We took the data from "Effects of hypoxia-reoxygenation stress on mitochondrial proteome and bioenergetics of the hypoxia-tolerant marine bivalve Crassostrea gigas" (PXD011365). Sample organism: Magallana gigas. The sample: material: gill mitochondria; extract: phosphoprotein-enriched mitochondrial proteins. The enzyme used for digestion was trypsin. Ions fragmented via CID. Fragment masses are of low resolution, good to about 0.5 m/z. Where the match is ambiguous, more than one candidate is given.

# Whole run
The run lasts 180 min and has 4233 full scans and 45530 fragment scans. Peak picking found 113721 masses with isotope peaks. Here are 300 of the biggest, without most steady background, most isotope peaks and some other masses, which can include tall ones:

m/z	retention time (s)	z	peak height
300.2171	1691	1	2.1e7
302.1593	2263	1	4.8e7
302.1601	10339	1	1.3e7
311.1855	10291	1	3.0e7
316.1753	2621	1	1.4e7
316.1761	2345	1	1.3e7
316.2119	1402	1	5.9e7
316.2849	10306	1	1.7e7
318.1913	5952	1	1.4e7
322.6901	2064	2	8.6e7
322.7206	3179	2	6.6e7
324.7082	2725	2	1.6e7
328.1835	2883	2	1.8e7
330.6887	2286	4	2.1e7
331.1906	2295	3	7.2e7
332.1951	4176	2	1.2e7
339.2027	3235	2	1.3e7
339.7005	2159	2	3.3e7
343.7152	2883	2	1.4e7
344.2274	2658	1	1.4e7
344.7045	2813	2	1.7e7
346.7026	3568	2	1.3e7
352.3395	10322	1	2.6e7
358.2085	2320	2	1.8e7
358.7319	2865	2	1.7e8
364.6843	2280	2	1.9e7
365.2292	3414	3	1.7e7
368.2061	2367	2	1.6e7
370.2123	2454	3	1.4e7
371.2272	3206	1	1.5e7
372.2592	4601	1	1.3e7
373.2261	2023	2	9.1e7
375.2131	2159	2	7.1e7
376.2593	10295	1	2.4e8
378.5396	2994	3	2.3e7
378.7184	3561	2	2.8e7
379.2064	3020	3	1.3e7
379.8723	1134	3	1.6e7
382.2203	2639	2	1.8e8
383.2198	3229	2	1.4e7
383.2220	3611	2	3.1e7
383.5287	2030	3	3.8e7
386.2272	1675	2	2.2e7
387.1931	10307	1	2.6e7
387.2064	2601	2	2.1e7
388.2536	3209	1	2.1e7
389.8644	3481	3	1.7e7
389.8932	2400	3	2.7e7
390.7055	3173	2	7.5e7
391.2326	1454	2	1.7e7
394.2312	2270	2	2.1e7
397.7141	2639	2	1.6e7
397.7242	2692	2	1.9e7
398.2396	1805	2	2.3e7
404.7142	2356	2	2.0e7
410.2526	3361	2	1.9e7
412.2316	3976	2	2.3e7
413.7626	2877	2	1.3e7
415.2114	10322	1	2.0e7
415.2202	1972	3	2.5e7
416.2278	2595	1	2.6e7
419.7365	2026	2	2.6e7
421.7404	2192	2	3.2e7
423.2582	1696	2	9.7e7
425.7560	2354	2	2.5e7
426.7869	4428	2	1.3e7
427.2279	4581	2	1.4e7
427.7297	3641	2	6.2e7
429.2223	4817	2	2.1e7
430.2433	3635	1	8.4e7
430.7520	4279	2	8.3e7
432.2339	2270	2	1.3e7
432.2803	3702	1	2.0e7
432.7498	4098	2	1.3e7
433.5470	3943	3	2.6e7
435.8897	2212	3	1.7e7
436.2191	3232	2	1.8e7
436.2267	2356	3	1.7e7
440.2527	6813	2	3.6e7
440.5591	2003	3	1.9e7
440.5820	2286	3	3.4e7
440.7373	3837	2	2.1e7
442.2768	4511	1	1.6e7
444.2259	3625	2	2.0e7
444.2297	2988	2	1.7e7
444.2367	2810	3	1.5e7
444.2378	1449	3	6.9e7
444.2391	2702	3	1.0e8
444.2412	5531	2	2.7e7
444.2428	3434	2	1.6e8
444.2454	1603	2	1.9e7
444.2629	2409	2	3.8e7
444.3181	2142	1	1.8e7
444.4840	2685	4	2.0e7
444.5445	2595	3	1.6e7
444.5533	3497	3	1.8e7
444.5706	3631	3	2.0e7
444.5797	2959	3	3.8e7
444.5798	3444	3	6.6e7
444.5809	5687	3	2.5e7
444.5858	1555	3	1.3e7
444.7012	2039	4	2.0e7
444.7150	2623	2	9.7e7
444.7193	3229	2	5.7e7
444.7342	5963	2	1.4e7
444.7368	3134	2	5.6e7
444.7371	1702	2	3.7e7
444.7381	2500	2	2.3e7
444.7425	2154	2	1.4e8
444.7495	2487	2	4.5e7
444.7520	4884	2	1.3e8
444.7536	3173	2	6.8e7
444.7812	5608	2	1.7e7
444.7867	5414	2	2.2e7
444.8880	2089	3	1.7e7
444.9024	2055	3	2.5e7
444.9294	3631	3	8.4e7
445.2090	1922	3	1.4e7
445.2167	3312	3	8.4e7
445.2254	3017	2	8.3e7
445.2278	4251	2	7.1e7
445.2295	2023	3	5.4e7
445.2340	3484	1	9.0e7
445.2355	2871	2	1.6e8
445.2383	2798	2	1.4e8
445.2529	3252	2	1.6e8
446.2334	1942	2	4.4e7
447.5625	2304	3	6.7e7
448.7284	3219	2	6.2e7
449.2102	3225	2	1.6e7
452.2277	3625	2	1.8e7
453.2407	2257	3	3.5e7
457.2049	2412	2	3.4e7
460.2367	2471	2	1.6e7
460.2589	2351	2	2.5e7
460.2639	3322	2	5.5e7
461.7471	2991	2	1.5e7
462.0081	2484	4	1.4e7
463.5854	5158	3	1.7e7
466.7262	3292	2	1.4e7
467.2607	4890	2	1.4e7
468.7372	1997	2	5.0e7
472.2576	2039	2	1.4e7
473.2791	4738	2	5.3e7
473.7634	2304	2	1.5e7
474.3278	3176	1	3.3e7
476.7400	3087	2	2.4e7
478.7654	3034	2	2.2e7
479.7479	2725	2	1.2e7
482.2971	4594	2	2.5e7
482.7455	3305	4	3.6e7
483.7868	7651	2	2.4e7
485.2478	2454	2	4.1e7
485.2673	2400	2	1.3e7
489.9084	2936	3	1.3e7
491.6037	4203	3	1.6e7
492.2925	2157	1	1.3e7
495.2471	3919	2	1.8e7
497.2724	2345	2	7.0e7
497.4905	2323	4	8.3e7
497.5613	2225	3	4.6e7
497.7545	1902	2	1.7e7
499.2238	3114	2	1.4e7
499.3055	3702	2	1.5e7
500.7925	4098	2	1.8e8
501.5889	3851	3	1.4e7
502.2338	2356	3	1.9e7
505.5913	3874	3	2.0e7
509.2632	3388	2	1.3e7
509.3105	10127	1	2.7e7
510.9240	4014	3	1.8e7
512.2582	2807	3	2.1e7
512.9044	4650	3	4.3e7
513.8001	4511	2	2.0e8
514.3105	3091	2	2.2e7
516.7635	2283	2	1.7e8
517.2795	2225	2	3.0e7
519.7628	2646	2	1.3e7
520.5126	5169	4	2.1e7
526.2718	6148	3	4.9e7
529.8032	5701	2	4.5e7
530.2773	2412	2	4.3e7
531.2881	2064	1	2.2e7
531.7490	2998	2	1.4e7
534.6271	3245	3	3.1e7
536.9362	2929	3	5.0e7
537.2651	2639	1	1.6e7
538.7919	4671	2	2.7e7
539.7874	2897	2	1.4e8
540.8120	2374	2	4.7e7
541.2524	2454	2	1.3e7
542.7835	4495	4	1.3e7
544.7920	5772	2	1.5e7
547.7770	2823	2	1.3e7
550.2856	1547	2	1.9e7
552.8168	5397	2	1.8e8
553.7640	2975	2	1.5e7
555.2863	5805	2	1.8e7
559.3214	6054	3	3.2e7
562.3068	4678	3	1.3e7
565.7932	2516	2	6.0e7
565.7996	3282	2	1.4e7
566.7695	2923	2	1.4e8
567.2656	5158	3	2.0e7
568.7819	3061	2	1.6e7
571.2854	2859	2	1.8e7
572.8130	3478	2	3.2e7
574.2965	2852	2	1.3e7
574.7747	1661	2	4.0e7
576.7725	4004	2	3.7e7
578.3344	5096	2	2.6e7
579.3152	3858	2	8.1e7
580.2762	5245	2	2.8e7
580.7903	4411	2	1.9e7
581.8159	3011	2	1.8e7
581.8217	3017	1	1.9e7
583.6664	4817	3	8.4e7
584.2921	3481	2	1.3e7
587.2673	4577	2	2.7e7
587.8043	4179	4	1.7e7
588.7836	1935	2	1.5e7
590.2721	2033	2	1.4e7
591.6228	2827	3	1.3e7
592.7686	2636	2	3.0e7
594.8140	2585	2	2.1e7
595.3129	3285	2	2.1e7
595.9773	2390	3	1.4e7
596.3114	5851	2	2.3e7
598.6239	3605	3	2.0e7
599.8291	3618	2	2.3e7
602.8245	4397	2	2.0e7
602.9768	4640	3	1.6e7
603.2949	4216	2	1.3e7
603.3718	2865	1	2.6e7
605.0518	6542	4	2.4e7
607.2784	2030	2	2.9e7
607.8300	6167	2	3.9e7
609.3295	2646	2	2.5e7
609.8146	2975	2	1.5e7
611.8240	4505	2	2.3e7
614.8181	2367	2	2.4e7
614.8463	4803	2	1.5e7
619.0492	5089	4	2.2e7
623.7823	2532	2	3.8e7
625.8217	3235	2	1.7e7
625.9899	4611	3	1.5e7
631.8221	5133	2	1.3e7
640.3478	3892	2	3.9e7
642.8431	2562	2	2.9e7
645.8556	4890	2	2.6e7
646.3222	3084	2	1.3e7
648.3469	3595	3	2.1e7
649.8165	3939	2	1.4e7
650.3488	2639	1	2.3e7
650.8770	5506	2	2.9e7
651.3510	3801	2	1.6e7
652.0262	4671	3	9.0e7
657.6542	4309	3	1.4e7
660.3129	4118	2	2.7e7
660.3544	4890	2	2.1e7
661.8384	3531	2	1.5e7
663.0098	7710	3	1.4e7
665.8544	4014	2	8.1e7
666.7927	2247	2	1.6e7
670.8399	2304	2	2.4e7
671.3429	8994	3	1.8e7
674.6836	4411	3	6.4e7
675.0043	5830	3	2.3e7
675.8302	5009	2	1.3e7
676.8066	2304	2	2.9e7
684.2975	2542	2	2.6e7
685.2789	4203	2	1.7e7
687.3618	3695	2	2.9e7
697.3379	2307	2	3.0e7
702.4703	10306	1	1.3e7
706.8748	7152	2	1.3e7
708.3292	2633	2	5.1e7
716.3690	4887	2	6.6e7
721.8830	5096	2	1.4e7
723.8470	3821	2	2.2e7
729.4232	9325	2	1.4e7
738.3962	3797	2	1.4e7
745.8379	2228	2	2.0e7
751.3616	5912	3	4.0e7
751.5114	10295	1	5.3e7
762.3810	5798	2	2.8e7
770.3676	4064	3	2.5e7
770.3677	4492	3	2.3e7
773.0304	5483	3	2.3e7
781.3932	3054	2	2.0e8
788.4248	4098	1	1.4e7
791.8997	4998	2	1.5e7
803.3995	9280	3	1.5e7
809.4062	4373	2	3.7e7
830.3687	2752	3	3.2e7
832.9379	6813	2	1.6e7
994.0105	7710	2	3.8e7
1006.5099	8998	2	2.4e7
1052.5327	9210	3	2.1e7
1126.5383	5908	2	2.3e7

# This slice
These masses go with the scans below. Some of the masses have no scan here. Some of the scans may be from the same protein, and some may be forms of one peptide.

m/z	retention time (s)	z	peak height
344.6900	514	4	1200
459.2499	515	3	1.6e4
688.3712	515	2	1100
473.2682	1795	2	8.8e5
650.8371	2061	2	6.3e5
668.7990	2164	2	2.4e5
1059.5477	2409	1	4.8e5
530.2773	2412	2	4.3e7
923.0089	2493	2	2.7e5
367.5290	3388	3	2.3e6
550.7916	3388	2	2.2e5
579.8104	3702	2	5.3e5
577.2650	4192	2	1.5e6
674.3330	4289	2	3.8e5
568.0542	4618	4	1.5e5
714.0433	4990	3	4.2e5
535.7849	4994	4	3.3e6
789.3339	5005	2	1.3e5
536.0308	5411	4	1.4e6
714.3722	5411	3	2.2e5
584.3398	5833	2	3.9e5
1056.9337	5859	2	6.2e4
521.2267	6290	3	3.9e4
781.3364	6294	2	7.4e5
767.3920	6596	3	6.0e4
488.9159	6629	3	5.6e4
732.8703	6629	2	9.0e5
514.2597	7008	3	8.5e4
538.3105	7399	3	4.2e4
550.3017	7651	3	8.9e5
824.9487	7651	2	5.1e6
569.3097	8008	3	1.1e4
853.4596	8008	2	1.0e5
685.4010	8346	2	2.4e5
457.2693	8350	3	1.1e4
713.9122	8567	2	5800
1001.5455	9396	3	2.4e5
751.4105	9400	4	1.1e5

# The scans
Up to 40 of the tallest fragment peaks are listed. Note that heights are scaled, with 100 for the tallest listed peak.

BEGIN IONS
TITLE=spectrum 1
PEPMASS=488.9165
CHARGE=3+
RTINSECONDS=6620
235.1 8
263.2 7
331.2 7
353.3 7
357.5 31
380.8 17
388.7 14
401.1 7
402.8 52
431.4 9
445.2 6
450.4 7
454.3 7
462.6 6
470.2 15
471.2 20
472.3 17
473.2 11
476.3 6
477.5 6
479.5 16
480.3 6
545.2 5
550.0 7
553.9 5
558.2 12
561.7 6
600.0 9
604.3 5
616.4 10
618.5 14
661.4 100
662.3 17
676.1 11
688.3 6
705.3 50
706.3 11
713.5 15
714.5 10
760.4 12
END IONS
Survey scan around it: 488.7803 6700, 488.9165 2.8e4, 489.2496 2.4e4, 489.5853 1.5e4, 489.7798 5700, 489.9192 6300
Ranking:
1. NDLSQFVGQELSK (very high)
Protein: Electron transfer flavoprotein subunit alpha (A0A8W8HS69, Magallana gigas)
Explained peaks: 661.4 = y6, 402.8 = b7++, 705.3 = b6, 380.8 = y7++, 662.3 = y6 isotope, 618.5 = y11++, 558.2 = b5, 760.4 = y7, 676.1 = y12++, 706.3 = b6 isotope, 616.4 = b11++, 431.4 = b8++, 353.3 = b6++, 454.3 = y8++, 331.2 = y6++, 688.3 = b6-NH3, 476.3 = y4, 604.3 = y5

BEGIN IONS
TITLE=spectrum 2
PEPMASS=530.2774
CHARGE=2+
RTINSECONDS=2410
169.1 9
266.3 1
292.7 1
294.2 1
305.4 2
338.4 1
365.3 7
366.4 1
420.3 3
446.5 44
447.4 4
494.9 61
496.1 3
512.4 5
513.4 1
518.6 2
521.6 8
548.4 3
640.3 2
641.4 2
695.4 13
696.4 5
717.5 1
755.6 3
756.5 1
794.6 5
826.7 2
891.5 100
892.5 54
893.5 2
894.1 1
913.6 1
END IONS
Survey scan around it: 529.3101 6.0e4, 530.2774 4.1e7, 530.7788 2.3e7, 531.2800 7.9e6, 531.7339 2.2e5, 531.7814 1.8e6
Ranking:
1. APPVFQDASK (very high)
Protein: F-ATPase gamma subunit (A0A8W8LM86, Magallana gigas)
Explained peaks: 891.5 = y8, 494.9 = y9++, 892.5 = y8 isotope, 446.5 = y8++, 695.4 = y6, 169.1 = b2, 521.6 = prec-H2O++, 365.3 = b4, 794.6 = y7, 696.4 = y6 isotope, 512.4 = b5, 548.4 = y5, 755.6 = b7, 420.3 = y4, 366.4 = b4 isotope, 913.6 = b9, 513.4 = b5 isotope, 756.5 = b7 isotope

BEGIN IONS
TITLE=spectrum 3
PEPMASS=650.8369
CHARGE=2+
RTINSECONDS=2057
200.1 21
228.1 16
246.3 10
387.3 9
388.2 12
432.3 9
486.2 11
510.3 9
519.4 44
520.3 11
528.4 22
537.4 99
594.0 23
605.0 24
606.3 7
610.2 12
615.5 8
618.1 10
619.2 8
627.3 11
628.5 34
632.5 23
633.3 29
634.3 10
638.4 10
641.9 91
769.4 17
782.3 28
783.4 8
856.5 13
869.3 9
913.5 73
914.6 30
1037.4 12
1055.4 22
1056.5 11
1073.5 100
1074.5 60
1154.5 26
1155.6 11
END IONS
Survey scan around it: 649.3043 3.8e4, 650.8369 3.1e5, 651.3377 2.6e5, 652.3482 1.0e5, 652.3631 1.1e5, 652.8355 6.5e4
Ranking:
1. [+57.0215]-GLC[+57.0215]GSIHSSVVK (moderate)
Protein: F-ATPase gamma subunit (A0A8W8LM86, Magallana gigas), if the peptide is right
Explained peaks: 1073.5 = y10, 537.4 = y10++, 641.9 = prec-H2O++, 913.5 = y9, 1074.5 = y10 isotope, 519.4 = y5, 914.6 = y9 isotope, 782.3 = b7, 1154.5 = b11, 594.0 = y11++, 1055.4 = b10, 528.4 = b10++ or y10-H2O++, 200.1 = a2, 769.4 = y7, 228.1 = b2, 856.5 = y8, 388.2 = b3, 1037.4 = b10-H2O, 520.3 = y5 isotope, 1155.6 = b11 isotope, 627.3 = b6-H2O, 638.4 = y6-H2O, 246.3 = y2, 432.3 = y4, 869.3 = b8, 783.4 = b7 isotope

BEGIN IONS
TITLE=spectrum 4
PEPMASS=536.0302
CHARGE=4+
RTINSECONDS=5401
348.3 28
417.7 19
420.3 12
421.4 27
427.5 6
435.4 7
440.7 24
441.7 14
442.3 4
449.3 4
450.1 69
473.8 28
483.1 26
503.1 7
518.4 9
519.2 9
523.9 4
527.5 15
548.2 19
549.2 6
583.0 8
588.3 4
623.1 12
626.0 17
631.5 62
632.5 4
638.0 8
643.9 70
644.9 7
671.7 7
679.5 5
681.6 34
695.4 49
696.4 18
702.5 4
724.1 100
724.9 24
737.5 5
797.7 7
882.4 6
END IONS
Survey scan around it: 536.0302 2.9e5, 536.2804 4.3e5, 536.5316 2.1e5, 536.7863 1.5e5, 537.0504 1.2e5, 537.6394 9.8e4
Compared with scan 2, this peptide measures about 1081.55 Da heavier. Shared peaks include that scan's y4, y5 and y6.
Ranking:
1. VLGHFN[+0.9840]DIGKAPPVFQDASK (moderate)
Protein: F-ATPase gamma subunit (A0A8W8LM86, Magallana gigas), if the peptide is right
Explained peaks: 724.1 = b14++, 643.9 = y18+++, 450.1 = b13+++, 695.4 = y6, 681.6 = y19+++, 348.3 = y6++, 483.1 = b14+++, 548.2 = y5, 417.7 = b12+++, 696.4 = y6 isotope, 626.0 = b12++, 623.1 = y12++, 420.3 = y4, 797.7 = b15++, 549.2 = y5 isotope, 679.5 = y13++, 449.3 = b8++

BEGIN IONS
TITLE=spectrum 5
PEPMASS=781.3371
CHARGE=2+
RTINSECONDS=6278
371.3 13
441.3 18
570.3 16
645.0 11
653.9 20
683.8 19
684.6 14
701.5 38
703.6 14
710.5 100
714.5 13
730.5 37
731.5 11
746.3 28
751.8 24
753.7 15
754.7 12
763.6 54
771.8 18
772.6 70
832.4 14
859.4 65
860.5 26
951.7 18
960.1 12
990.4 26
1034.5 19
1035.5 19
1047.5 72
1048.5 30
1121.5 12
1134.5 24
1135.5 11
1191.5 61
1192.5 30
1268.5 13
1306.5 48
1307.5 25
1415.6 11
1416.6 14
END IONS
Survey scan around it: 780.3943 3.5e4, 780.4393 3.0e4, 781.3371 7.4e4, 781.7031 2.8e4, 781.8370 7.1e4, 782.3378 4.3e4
Ranking:
1. AAIDGSGMEC[+57.0215]EFFK (very high)
Protein: Ig-like domain-containing protein (A0A8W8I695, Magallana gigas)
Explained peaks: 710.5 = y12++, 1047.5 = y8, 772.6 = prec-H2O++, 859.4 = y6, 1191.5 = y10, 1306.5 = y11, 701.5 = y12-H2O++, 730.5 = y5, 1192.5 = y10 isotope, 1048.5 = y8 isotope, 860.5 = y6 isotope, 990.4 = y7, 1307.5 = y11 isotope, 1134.5 = y9, 653.9 = y11++, 441.3 = y3, 570.3 = y4, 832.4 = b9, 1268.5 = b12, 371.3 = b4, 1121.5 = b11, 1135.5 = y9 isotope, 1415.6 = b13, 731.5 = y5 isotope, 645.0 = y11-H2O++

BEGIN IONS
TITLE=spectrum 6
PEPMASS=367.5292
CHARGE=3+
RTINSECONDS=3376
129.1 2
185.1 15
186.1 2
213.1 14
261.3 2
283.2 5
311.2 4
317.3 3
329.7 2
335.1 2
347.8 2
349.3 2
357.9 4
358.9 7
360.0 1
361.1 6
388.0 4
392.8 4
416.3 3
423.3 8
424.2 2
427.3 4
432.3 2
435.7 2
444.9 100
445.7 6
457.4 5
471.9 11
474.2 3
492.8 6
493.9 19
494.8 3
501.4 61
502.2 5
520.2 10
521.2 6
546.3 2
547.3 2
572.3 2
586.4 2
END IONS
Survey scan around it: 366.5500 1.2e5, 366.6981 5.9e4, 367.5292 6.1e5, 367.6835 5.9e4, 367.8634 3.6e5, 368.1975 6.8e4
Ranking:
1. VLGHFN[+0.9840]DIGK (high)
Protein: F-ATPase gamma subunit (A0A8W8LM86, Magallana gigas)
Explained peaks: 444.9 = y8++, 501.4 = y9++, 185.1 = a2, 213.1 = b2, 392.8 = b7++, 317.3 = y3, 416.3 = y7++, 347.8 = y6++

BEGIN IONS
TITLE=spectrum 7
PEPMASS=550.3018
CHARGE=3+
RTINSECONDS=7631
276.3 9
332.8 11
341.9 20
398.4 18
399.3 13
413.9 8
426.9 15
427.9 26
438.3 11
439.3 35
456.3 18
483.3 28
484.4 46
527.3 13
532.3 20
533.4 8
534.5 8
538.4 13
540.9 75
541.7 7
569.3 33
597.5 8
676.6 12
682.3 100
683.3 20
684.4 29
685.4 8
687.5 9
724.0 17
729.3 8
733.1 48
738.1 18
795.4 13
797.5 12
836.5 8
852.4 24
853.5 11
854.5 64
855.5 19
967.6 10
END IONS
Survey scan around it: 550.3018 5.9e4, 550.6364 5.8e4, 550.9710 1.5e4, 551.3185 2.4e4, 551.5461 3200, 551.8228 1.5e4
Ranking:
1. IALSAIDLGLQDYTR (very high)
Protein: F-ATPase gamma subunit (A0A8W8LM86, Magallana gigas)
Explained peaks: 682.3 = y5, 540.9 = y9++, 854.5 = b9, 733.1 = y13++, 484.4 = b10++, 439.3 = y3, 569.3 = b6, 684.4 = b7, 483.3 = y8++, 427.9 = b9++, 852.4 = y7, 683.3 = y5 isotope, 341.9 = y5++, 855.5 = b9 isotope, 738.1 = b14++, 456.3 = b5, 398.4 = y6++, 724.0 = y13-H2O++, 426.9 = y7++, 795.4 = y6, 676.6 = y12++, 797.5 = b8, 438.3 = b5-H2O, 853.5 = y7 isotope, 967.6 = b10, 687.5 = b13++, 836.5 = b9-H2O, 685.4 = b7 isotope

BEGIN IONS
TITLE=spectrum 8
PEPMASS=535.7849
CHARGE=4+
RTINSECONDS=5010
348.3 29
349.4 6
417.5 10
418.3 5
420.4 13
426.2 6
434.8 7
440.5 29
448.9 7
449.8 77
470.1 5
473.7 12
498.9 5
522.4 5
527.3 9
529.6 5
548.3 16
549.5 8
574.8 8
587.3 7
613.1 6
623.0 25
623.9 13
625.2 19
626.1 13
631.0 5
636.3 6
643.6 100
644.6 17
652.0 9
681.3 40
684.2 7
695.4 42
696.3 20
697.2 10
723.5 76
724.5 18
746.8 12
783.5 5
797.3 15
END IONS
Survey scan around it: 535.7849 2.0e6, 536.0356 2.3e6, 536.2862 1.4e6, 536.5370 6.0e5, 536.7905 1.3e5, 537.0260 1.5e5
Relative to scan 2, the neutral mass is about 1080.57 Da heavier. Shared peaks include that scan's y4, y5 and y6.
Ranking:
1. VLGHFNDIGKAPPVFQDASK (very high)
Protein: F-ATPase gamma subunit (A0A8W8LM86, Magallana gigas)
Explained peaks: 643.6 = y18+++, 449.8 = b13+++, 723.5 = b14++, 695.4 = y6, 681.3 = y19+++, 348.3 = y6++, 623.0 = y12++, 696.3 = y6 isotope, 625.2 = b12++, 548.3 = y5, 797.3 = b15++, 420.4 = y4, 417.5 = b12+++, 448.9 = b8++, 783.5 = b7

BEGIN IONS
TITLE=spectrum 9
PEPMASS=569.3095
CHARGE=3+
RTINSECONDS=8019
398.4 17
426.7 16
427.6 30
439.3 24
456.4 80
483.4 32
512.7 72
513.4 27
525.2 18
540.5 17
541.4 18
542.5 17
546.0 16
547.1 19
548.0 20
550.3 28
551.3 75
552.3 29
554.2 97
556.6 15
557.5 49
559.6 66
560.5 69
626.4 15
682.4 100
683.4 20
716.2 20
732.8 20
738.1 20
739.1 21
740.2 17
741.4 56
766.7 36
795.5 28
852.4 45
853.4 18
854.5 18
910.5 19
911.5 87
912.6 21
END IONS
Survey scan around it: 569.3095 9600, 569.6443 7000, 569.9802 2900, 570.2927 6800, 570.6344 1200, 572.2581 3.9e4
Compared with scan 7, the neutral mass is about 57.02 Da heavier. Recurring here: scan 7's y3, y5, y6, y6++, y7, y7++, y8++ and y13++. Shifted by that mass: that scan's b5 to 513.4, b6 to 626.4, b7 to 741.4, b8 to 854.5, b9 to 911.5.
Ranking:
1. [+57.0215]-IALSAIDLGLQDYTR (low)
Protein: F-ATPase gamma subunit (A0A8W8LM86, Magallana gigas), if the peptide is right
Explained peaks: 682.4 = y5, 554.2 = y4, 911.5 = b9, 456.4 = b9++, 512.7 = b10++, 741.4 = b7, 852.4 = y7, 766.7 = b14++, 483.4 = y8++, 427.6 = b8++, 795.5 = y6, 513.4 = b5, 439.3 = y3, 912.6 = b9 isotope, 683.4 = y5 isotope, 732.8 = y13++, 716.2 = b13++, 854.5 = b8, 853.4 = y7 isotope, 398.4 = y6++, 426.7 = y7++, 626.4 = b6

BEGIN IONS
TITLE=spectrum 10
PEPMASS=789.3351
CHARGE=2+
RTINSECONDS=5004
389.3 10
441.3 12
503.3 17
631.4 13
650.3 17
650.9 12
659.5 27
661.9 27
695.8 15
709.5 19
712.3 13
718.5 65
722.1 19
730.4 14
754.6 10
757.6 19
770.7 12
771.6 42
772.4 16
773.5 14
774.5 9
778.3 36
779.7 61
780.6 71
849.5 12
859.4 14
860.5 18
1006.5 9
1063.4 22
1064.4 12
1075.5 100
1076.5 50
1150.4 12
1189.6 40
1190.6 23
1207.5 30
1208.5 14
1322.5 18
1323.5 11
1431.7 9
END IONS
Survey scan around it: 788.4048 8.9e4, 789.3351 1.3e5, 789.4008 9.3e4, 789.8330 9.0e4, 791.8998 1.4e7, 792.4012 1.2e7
Compared with scan 5, the neutral mass is about 16.00 Da heavier. Shared peaks include scan 5's y3, y5 and y6. Shifted by that mass: that scan's b13 to 1431.7, y7 to 1006.5, y8 to 1063.4, y9 to 1150.4, y10 to 1207.5.
Ranking:
1. AAIDGSGM[+15.9949]EC[+57.0215]EFFK (very high)
Protein: Ig-like domain-containing protein (A0A8W8I695, Magallana gigas)
Explained peaks: 780.6 = prec-H2O++, 718.5 = y12++, 1207.5 = y10, 661.9 = y11++, 1063.4 = y8, 709.5 = y12-H2O++, 1322.5 = y11, 730.4 = y5, 1208.5 = y10 isotope, 859.4 = y6, 712.3 = y5-H2O, 1150.4 = y9, 1064.4 = y8 isotope, 441.3 = y3, 1323.5 = y11 isotope, 1006.5 = y7, 1431.7 = b13

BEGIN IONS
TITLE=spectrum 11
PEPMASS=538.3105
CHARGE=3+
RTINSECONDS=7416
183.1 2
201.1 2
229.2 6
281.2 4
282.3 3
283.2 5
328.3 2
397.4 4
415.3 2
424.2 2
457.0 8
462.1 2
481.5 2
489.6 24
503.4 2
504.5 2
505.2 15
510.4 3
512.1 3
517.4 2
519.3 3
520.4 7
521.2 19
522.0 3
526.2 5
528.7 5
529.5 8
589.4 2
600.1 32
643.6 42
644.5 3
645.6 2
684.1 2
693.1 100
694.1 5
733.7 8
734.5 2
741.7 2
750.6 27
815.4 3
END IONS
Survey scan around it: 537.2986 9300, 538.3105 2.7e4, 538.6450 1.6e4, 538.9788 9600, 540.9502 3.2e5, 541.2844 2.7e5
Ranking:
1. LDVSPISDIIGIKDK (very high)
Protein: Electron transfer flavoprotein subunit alpha (A0A8W8HS69, Magallana gigas)
Explained peaks: 693.1 = y13++, 643.6 = y12++, 600.1 = y11++, 750.6 = y14++, 229.2 = b2, 503.4 = y4, 415.3 = b4, 201.1 = a2, 328.3 = b3

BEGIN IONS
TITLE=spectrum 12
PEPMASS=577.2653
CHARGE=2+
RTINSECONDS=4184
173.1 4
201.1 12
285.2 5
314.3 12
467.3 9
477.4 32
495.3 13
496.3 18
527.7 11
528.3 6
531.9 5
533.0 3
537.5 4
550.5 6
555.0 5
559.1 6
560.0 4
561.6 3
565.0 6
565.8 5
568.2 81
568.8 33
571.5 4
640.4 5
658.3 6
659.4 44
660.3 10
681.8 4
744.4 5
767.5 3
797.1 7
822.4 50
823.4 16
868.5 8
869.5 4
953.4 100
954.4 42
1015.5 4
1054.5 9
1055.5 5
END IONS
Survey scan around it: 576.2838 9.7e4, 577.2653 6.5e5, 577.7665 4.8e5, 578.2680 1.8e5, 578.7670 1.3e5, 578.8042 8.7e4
Ranking:
1. VTMYYN[+0.9840]SFK (high)
Protein: F-ATPase gamma subunit (A0A8W8LM86, Magallana gigas)
Explained peaks: 953.4 = y7, 568.2 = prec-H2O++, 822.4 = y6, 659.4 = y5, 954.4 = y7 isotope, 477.4 = y7++, 496.3 = y4, 823.4 = y6 isotope, 495.3 = b4, 201.1 = b2, 314.3 = b3-H2O, 527.7 = y8++, 660.3 = y5 isotope, 467.3 = a4, 1054.5 = y8, 658.3 = b5, 640.4 = b5-H2O, 1055.5 = y8 isotope, 173.1 = a2

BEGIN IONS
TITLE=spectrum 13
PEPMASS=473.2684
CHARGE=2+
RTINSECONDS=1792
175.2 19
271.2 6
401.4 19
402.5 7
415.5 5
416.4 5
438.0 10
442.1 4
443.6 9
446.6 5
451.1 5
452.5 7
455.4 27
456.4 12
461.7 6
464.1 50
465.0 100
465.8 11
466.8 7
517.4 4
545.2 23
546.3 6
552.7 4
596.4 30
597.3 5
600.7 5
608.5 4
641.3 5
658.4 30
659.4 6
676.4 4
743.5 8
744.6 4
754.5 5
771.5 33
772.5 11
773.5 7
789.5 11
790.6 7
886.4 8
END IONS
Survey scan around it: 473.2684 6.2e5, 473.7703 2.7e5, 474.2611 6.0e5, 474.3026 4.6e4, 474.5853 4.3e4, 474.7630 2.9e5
Ranking:
1. RMQELLR (moderate)
Protein: Large ribosomal subunit protein eL36 (A0A8W8I5V2, Magallana gigas), if the peptide is right
Explained peaks: 464.1 = prec-H2O++, 771.5 = b6, 658.4 = y5 or b5, 545.2 = b4, 401.4 = y3, 175.2 = y1, 772.5 = b6 isotope, 789.5 = y6, 743.5 = a6, 402.5 = y3 isotope, 790.6 = y6 isotope, 546.3 = b4 isotope, 416.4 = b3, 754.5 = b6-NH3, 517.4 = a4

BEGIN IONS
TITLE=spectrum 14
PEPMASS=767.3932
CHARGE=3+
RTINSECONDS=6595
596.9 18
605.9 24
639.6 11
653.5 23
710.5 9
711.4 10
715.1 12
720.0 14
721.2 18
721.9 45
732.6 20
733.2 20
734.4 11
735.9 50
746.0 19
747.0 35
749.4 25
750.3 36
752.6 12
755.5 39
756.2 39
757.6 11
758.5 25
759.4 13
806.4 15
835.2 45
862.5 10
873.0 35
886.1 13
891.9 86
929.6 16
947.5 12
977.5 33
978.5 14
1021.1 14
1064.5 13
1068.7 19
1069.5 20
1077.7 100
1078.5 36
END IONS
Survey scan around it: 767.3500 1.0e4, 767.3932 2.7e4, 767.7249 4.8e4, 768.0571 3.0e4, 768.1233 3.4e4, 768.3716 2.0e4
Ranking: no reliable match

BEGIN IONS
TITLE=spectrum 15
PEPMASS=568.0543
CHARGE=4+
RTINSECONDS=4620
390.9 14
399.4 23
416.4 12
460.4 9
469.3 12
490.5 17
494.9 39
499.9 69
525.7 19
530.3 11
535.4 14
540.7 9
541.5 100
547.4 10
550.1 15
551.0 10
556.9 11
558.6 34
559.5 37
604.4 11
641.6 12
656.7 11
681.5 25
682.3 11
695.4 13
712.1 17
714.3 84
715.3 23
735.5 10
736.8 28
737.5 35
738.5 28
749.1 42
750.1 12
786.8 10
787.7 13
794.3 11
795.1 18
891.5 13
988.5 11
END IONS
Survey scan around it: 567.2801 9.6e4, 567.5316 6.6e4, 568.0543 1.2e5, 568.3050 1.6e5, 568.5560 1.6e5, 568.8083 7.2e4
Compared with scan 2, this peptide measures about 1209.65 Da heavier. Shared peaks include scan 2's y6, y7, y8 and y9++.
Ranking:
1. KVLGHFN[+0.9840]DIGKAPPVFQDASK (high)
Protein: F-ATPase gamma subunit (A0A8W8LM86, Magallana gigas)
Explained peaks: 541.5 = b10++, 714.3 = y20+++, 494.9 = y9++, 736.8 = y14++, 399.4 = b7++, 535.4 = b5, 891.5 = y8, 695.4 = y6, 641.6 = b12++, 988.5 = y9, 794.3 = y7

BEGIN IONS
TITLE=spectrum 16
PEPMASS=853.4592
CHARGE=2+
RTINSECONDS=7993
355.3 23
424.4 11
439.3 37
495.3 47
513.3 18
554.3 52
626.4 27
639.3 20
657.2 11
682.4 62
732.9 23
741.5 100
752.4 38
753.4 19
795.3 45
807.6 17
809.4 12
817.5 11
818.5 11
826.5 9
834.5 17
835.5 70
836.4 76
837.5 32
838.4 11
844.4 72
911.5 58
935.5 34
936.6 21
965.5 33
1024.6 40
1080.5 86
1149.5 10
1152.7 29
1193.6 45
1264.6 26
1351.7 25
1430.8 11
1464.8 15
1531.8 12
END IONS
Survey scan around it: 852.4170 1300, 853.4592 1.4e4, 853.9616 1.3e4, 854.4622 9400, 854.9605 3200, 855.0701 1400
Against scan 7, this peptide measures about 57.02 Da heavier. Recurring here: scan 7's y3, y5, y6 and y13++. Shifted by that mass: that scan's b5 to 513.3, b6 to 626.4, b7 to 741.5, b9 to 911.5, b10 to 1024.6.
Ranking:
1. [+57.0215]-IALSAIDLGLQDYTR (moderate)
Protein: F-ATPase gamma subunit (A0A8W8LM86, Magallana gigas), if the peptide is right
Explained peaks: 741.5 = b7, 1080.5 = y9, 836.4 = b8-H2O, 844.4 = prec-H2O++, 682.4 = y5, 911.5 = b9, 554.3 = y4, 495.3 = b5-H2O, 795.3 = y6, 1193.6 = y10, 1024.6 = b10, 439.3 = y3, 965.5 = y8, 837.5 = b8-H2O isotope, 1152.7 = b11, 626.4 = b6, 1264.6 = y11, 1351.7 = y12, 732.9 = y13++, 355.3 = b3, 513.3 = b5, 834.5 = y7-H2O, 1464.8 = y13, 1531.8 = b14, 424.4 = b4-H2O, 1430.8 = b13, 826.5 = a8

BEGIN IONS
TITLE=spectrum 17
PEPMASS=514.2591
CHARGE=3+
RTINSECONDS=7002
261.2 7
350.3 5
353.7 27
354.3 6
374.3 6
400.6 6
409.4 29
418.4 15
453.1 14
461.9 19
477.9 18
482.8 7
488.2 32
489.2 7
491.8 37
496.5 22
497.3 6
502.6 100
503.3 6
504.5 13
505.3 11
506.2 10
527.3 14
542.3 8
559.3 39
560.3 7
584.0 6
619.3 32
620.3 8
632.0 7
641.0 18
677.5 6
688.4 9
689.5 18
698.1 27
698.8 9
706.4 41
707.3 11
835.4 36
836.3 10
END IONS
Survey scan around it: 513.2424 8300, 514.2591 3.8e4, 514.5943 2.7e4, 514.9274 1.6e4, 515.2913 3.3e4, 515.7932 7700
Ranking:
1. KDDFLSEFANLNK (very high)
Protein: protein-tyrosine-phosphatase (A0A8W8P535, Magallana gigas)
Explained peaks: 706.4 = y6, 559.3 = y5, 491.8 = b8++, 835.4 = y7 or b7, 619.3 = b5, 488.2 = y4, 409.4 = b7-H2O++ or y7-H2O++, 698.1 = b12++ or y12-H2O++, 353.7 = y6++ or b6++, 461.9 = y8++, 641.0 = b11++, 418.4 = y7++ or b7++, 527.3 = b9++, 707.3 = y6 isotope, 542.3 = y5-NH3, 620.3 = b5 isotope, 560.3 = y5 isotope, 482.8 = b8-H2O++, 261.2 = y2, 374.3 = y3

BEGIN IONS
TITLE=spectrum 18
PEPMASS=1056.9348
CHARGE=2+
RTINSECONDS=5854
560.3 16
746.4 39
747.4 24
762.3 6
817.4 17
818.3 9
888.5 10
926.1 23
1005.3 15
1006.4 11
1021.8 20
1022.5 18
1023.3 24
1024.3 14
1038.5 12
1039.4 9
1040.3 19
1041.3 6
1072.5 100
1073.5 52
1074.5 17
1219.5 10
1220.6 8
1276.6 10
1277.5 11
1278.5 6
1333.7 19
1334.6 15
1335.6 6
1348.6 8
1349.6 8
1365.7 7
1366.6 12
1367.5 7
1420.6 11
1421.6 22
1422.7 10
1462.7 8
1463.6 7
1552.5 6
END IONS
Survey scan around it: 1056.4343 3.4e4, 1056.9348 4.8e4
Ranking:
1. TC[+57.0215]GNGC[+57.0215]EGGFPSAAWSYYK isolated at M+1 (high)
Protein: Cathepsin B-like cysteine proteinase (CGI_10027022, K1QS40, Magallana gigas)
Explained peaks: 1072.5 = y9, 1073.5 = y9 isotope, 746.4 = y5, 747.4 = y5 isotope, 1023.3 = b10-NH3, 926.1 = y17++, 1333.7 = y12, 1040.3 = b10, 817.4 = y6, 560.3 = y4, 1334.6 = y12 isotope, 1024.3 = b10-NH3 isotope, 1366.6 = b14, 1277.5 = b13-H2O, 888.5 = y7, 1219.5 = y10, 1276.6 = y11, 1220.6 = y10 isotope, 1462.7 = y13, 1348.6 = b14-H2O, 1463.6 = y13 isotope, 1367.5 = b14 isotope, 1552.5 = b15, 762.3 = b7-NH3, 1041.3 = b10 isotope

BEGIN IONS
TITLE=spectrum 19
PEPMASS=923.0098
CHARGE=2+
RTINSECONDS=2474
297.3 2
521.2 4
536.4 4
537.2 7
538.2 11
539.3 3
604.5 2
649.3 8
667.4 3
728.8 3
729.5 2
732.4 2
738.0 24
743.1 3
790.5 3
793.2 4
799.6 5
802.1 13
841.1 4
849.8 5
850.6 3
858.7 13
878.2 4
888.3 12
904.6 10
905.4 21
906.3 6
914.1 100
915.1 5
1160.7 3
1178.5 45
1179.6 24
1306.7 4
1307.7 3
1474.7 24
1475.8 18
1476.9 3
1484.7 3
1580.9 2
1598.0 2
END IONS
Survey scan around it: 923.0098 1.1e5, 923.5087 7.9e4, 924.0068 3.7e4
Ranking:
1. ELKPAKPYGEQATALTK (very high)
Protein: F-ATPase gamma subunit (A0A8W8LM86, Magallana gigas)
Explained peaks: 914.1 = prec-H2O++, 1178.5 = y11, 738.0 = y14++, 1179.6 = y11 isotope, 1474.7 = y14, 1475.8 = y14 isotope, 802.1 = y15++, 858.7 = y16++, 649.3 = b6-H2O, 521.2 = b5-H2O, 1306.7 = y12, 667.4 = b6, 1160.7 = y11-H2O, 728.8 = y14-H2O++, 743.1 = b14++, 1307.7 = y12 isotope, 1484.7 = b14, 604.5 = y6, 1580.9 = b15-NH3, 732.4 = y7, 1598.0 = b15

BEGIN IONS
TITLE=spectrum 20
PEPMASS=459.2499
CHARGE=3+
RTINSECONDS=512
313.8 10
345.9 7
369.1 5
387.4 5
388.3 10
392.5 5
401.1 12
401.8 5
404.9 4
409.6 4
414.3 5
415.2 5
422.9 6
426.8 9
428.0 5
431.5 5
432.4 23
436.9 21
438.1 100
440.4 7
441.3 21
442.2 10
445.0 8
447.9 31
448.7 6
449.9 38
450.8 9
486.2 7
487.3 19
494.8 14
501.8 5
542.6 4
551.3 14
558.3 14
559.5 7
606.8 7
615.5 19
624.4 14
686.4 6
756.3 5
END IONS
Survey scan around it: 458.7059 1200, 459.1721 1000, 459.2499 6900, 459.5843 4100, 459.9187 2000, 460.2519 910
Ranking:
1. KREEM[+15.9949]QAVLQK (very high)
Protein: Large ribosomal subunit protein eL36 (A0A8W8I5V2, Magallana gigas)
Explained peaks: 615.5 = b10++ or y10-H2O++, 487.3 = y4, 558.3 = y5, 624.4 = y10++, 551.3 = b9++, 494.8 = b8++, 388.3 = y3, 345.9 = b5++, 686.4 = y6, 414.3 = b3

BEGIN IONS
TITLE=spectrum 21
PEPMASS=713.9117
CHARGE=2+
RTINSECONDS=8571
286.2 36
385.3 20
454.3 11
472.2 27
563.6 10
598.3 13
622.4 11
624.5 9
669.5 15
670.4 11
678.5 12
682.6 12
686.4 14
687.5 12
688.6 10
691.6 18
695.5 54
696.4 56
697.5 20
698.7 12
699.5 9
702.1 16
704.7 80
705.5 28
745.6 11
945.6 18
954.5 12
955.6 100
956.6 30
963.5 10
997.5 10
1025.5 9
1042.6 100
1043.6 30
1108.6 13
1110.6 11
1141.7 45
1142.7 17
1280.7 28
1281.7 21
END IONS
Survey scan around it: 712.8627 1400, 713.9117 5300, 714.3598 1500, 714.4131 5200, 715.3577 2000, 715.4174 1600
Ranking:
1. [+57.0215]-LDVSPISDIIGIK (moderate)
Protein: Electron transfer flavoprotein subunit alpha (A0A8W8HS69, Magallana gigas), if the peptide is right
Explained peaks: 955.6 = y9, 1042.6 = y10, 704.7 = prec-H2O++, 1141.7 = y11, 286.2 = b2, 1043.6 = y10 isotope, 956.6 = y9 isotope, 1280.7 = b12, 472.2 = b4, 1281.7 = b12 isotope, 385.3 = b3, 1142.7 = y11 isotope, 1110.6 = b10, 454.3 = b4-H2O, 997.5 = b9, 1025.5 = y10-NH3

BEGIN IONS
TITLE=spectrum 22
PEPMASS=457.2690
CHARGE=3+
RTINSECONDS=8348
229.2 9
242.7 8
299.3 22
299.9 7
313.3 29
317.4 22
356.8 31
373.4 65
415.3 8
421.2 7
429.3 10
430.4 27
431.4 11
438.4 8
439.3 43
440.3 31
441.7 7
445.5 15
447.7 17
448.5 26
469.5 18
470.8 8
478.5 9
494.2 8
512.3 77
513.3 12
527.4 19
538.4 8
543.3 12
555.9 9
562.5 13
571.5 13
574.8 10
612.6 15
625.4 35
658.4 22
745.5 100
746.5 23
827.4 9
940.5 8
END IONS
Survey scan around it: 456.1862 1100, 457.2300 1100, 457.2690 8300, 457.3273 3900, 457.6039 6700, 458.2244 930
Relative to scan 11, this peptide measures about 243.12 Da lighter. The peaks in common include that scan's b2 and b4. Moved by the same mass, divided by the ion's charge: scan 11's y11++ to 478.5 (y9++ here), y13++ to 571.5 (y11++ here).
Ranking:
1. LDVSPISDIIGIK (very high)
Protein: Electron transfer flavoprotein subunit alpha (A0A8W8HS69, Magallana gigas)
Explained peaks: 745.5 = y7, 512.3 = b5, 373.4 = y7++, 625.4 = b6, 356.8 = b7++, 313.3 = b6++, 430.4 = y4, 746.5 = y7 isotope, 299.3 = y3-H2O, 317.4 = y3, 658.4 = y6, 527.4 = b10++, 469.5 = y9-H2O++, 612.6 = b12++, 562.5 = y11-H2O++, 571.5 = y11++, 543.3 = y5, 513.3 = b5 isotope, 229.2 = b2, 827.4 = b8, 478.5 = y9++, 555.9 = b11++, 940.5 = b9, 415.3 = b4, 470.8 = b9++

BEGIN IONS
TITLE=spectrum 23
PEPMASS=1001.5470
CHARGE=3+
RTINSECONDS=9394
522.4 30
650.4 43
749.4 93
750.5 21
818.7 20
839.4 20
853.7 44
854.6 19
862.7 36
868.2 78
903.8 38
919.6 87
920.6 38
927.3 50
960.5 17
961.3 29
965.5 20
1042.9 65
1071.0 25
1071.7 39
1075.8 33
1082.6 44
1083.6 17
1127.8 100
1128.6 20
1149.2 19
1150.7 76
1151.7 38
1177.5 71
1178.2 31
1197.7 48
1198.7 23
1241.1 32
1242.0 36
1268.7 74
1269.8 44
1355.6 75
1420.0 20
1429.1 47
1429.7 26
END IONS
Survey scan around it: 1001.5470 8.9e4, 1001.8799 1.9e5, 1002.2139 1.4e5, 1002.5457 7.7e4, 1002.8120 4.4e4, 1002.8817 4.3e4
Ranking:
1. VIVAINKDPEAPIFQVADYGIVQDLFK (very high)
Protein: Electron transfer flavoprotein subunit alpha (A0A8W8HS69, Magallana gigas)
Explained peaks: 1127.8 = b21++, 749.4 = y6, 919.6 = y8, 868.2 = b16++, 1150.7 = b11, 1355.6 = b25++, 1268.7 = y11, 1177.5 = b22++, 1042.9 = b19++, 927.3 = y16++, 1197.7 = y10, 1429.1 = b26++, 853.7 = b8, 1082.6 = y9, 1269.8 = y11 isotope, 650.4 = y5, 920.6 = y8 isotope, 1151.7 = b11 isotope, 903.8 = b17++, 862.7 = y7, 1075.8 = y19++, 1241.1 = b23++, 522.4 = y4, 961.3 = b18++, 1071.0 = b20++, 1198.7 = y10 isotope, 750.5 = y6 isotope, 818.7 = b15++, 1420.0 = b26-H2O++, 854.6 = b8 isotope, 1083.6 = y9 isotope

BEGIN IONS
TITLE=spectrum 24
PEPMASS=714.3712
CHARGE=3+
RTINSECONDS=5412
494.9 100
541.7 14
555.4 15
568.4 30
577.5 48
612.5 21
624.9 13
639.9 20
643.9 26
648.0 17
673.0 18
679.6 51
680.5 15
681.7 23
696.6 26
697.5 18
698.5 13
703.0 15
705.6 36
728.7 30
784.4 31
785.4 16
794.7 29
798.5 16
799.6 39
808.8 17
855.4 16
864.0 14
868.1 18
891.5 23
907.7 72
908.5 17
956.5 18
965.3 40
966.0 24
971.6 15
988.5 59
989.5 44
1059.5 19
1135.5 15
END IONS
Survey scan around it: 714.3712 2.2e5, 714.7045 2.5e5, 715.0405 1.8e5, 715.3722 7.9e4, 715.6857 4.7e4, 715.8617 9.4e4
Compared with scan 15, the neutral mass is about 128.10 Da lighter. Recurring here: that scan's y8, y9 and y9++. Shifted by that mass, divided by the ion's charge: that scan's b12++ to 577.5 (b11++ here).
Ranking:
1. VLGHFN[+0.9840]DIGKAPPVFQDASK (moderate)
Protein: F-ATPase gamma subunit (A0A8W8LM86, Magallana gigas), if the peptide is right
Explained peaks: 494.9 = y9++, 988.5 = y9, 679.6 = y13++, 577.5 = b11++, 989.5 = y9 isotope, 965.3 = y18++, 784.4 = b7, 568.4 = b11-H2O++, 794.7 = y15++, 643.9 = y18+++, 891.5 = y8, 1059.5 = y10, 868.1 = y16++, 785.4 = b7 isotope, 541.7 = b10++, 624.9 = y17+++

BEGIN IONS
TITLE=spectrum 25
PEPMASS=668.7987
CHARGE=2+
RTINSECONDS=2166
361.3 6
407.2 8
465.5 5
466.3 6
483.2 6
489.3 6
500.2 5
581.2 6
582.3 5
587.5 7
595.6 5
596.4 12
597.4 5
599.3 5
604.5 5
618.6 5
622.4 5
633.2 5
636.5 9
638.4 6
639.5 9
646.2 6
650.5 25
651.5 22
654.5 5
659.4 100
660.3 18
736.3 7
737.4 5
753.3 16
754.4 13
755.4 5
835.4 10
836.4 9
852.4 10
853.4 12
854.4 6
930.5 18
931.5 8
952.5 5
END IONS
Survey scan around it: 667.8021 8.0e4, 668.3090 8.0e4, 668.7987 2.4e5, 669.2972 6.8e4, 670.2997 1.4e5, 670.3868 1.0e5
Ranking:
1. M[+15.9949]SGDPGEC[+57.0215]IVQK (low)
Protein: Ig-like domain-containing protein (A0A8W8I695, Magallana gigas), if the peptide is right
Explained peaks: 659.4 = prec-H2O++, 930.5 = y8, 407.2 = b4, 931.5 = y8 isotope

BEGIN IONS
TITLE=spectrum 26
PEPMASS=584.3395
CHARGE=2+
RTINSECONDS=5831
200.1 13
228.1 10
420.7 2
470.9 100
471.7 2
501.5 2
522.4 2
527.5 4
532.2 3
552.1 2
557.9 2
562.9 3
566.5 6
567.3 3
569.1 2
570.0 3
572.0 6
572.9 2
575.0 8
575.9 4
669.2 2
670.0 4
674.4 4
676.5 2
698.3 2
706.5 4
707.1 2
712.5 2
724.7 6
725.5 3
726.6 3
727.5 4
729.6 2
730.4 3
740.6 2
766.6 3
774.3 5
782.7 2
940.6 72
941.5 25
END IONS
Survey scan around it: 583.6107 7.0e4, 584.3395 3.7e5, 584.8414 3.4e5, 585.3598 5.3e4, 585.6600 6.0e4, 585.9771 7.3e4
Ranking:
1. NLPINDLLQK (very high)
Protein: Poly [ADP-ribose] polymerase (A0A8W8JSZ5, Magallana gigas)
Explained peaks: 470.9 = y8++, 940.6 = y8, 941.5 = y8 isotope, 200.1 = a2, 228.1 = b2, 575.0 = prec-H2O++, 527.5 = y9++, 730.4 = y6, 501.5 = y4

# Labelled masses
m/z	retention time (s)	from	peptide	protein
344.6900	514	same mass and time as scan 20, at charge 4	KREEM[+15.9949]QAVLQK	Large ribosomal subunit protein eL36 (A0A8W8I5V2)
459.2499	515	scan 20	KREEM[+15.9949]QAVLQK	Large ribosomal subunit protein eL36 (A0A8W8I5V2)
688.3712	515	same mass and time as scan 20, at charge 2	KREEM[+15.9949]QAVLQK	Large ribosomal subunit protein eL36 (A0A8W8I5V2)
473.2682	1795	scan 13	RMQELLR (uncertain)	Large ribosomal subunit protein eL36 (A0A8W8I5V2), if the peptide is right
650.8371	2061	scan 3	[+57.0215]-GLC[+57.0215]GSIHSSVVK (uncertain)	F-ATPase gamma subunit (A0A8W8LM86), if the peptide is right
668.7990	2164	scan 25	M[+15.9949]SGDPGEC[+57.0215]IVQK (uncertain)	Ig-like domain-containing protein (A0A8W8I695), if the peptide is right
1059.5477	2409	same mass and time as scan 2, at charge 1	APPVFQDASK	F-ATPase gamma subunit (A0A8W8LM86)
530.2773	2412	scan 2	APPVFQDASK	F-ATPase gamma subunit (A0A8W8LM86)
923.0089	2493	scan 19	ELKPAKPYGEQATALTK	F-ATPase gamma subunit (A0A8W8LM86)
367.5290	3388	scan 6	VLGHFN[+0.9840]DIGK	F-ATPase gamma subunit (A0A8W8LM86)
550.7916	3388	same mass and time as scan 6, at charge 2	VLGHFN[+0.9840]DIGK	F-ATPase gamma subunit (A0A8W8LM86)
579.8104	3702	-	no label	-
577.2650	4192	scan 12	VTMYYN[+0.9840]SFK	F-ATPase gamma subunit (A0A8W8LM86)
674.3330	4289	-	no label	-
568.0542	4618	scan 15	KVLGHFN[+0.9840]DIGKAPPVFQDASK	F-ATPase gamma subunit (A0A8W8LM86)
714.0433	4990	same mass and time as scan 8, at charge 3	VLGHFNDIGKAPPVFQDASK	F-ATPase gamma subunit (A0A8W8LM86)
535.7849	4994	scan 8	VLGHFNDIGKAPPVFQDASK	F-ATPase gamma subunit (A0A8W8LM86)
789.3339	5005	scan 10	AAIDGSGM[+15.9949]EC[+57.0215]EFFK	Ig-like domain-containing protein (A0A8W8I695)
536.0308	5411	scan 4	VLGHFN[+0.9840]DIGKAPPVFQDASK (uncertain)	F-ATPase gamma subunit (A0A8W8LM86), if the peptide is right
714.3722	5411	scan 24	VLGHFN[+0.9840]DIGKAPPVFQDASK (uncertain)	F-ATPase gamma subunit (A0A8W8LM86), if the peptide is right
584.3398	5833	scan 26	NLPINDLLQK	Poly [ADP-ribose] polymerase (A0A8W8JSZ5)
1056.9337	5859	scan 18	TC[+57.0215]GNGC[+57.0215]EGGFPSAAWSYYK isolated at M+1	Cathepsin B-like cysteine proteinase (K1QS40)
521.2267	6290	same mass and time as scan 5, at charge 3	AAIDGSGMEC[+57.0215]EFFK	Ig-like domain-containing protein (A0A8W8I695)
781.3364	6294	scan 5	AAIDGSGMEC[+57.0215]EFFK	Ig-like domain-containing protein (A0A8W8I695)
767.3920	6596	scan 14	no label	-
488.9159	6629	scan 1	NDLSQFVGQELSK	Electron transfer flavoprotein subunit alpha (A0A8W8HS69)
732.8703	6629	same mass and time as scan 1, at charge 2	NDLSQFVGQELSK	Electron transfer flavoprotein subunit alpha (A0A8W8HS69)
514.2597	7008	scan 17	KDDFLSEFANLNK	protein-tyrosine-phosphatase (A0A8W8P535)
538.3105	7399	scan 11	LDVSPISDIIGIKDK	Electron transfer flavoprotein subunit alpha (A0A8W8HS69)
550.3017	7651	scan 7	IALSAIDLGLQDYTR	F-ATPase gamma subunit (A0A8W8LM86)
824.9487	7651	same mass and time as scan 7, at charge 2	IALSAIDLGLQDYTR	F-ATPase gamma subunit (A0A8W8LM86)
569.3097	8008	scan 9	[+57.0215]-IALSAIDLGLQDYTR (uncertain)	F-ATPase gamma subunit (A0A8W8LM86), if the peptide is right
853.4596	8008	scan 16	[+57.0215]-IALSAIDLGLQDYTR (uncertain)	F-ATPase gamma subunit (A0A8W8LM86), if the peptide is right
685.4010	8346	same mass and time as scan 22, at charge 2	LDVSPISDIIGIK	Electron transfer flavoprotein subunit alpha (A0A8W8HS69)
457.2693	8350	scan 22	LDVSPISDIIGIK	Electron transfer flavoprotein subunit alpha (A0A8W8HS69)
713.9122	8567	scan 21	[+57.0215]-LDVSPISDIIGIK (uncertain)	Electron transfer flavoprotein subunit alpha (A0A8W8HS69), if the peptide is right
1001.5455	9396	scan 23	VIVAINKDPEAPIFQVADYGIVQDLFK	Electron transfer flavoprotein subunit alpha (A0A8W8HS69)
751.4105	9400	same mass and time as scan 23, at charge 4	VIVAINKDPEAPIFQVADYGIVQDLFK	Electron transfer flavoprotein subunit alpha (A0A8W8HS69)

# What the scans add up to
- Scans 1, 11, 22 and 23: 4 peptides of Electron transfer flavoprotein subunit alpha (A0A8W8HS69, Magallana gigas). These scans cover residues 128-142, 196-208 and 297-323 of its 335 residues. Scan 21 may belong here too.
- Scans 2, 6, 7, 8, 12, 15 and 19: 7 peptides of F-ATPase gamma subunit (A0A8W8LM86, Magallana gigas). These scans cover residues 56-72 and 136-180 of its 317 residues. Scans 3, 4, 9, 16 and 24 may belong here too.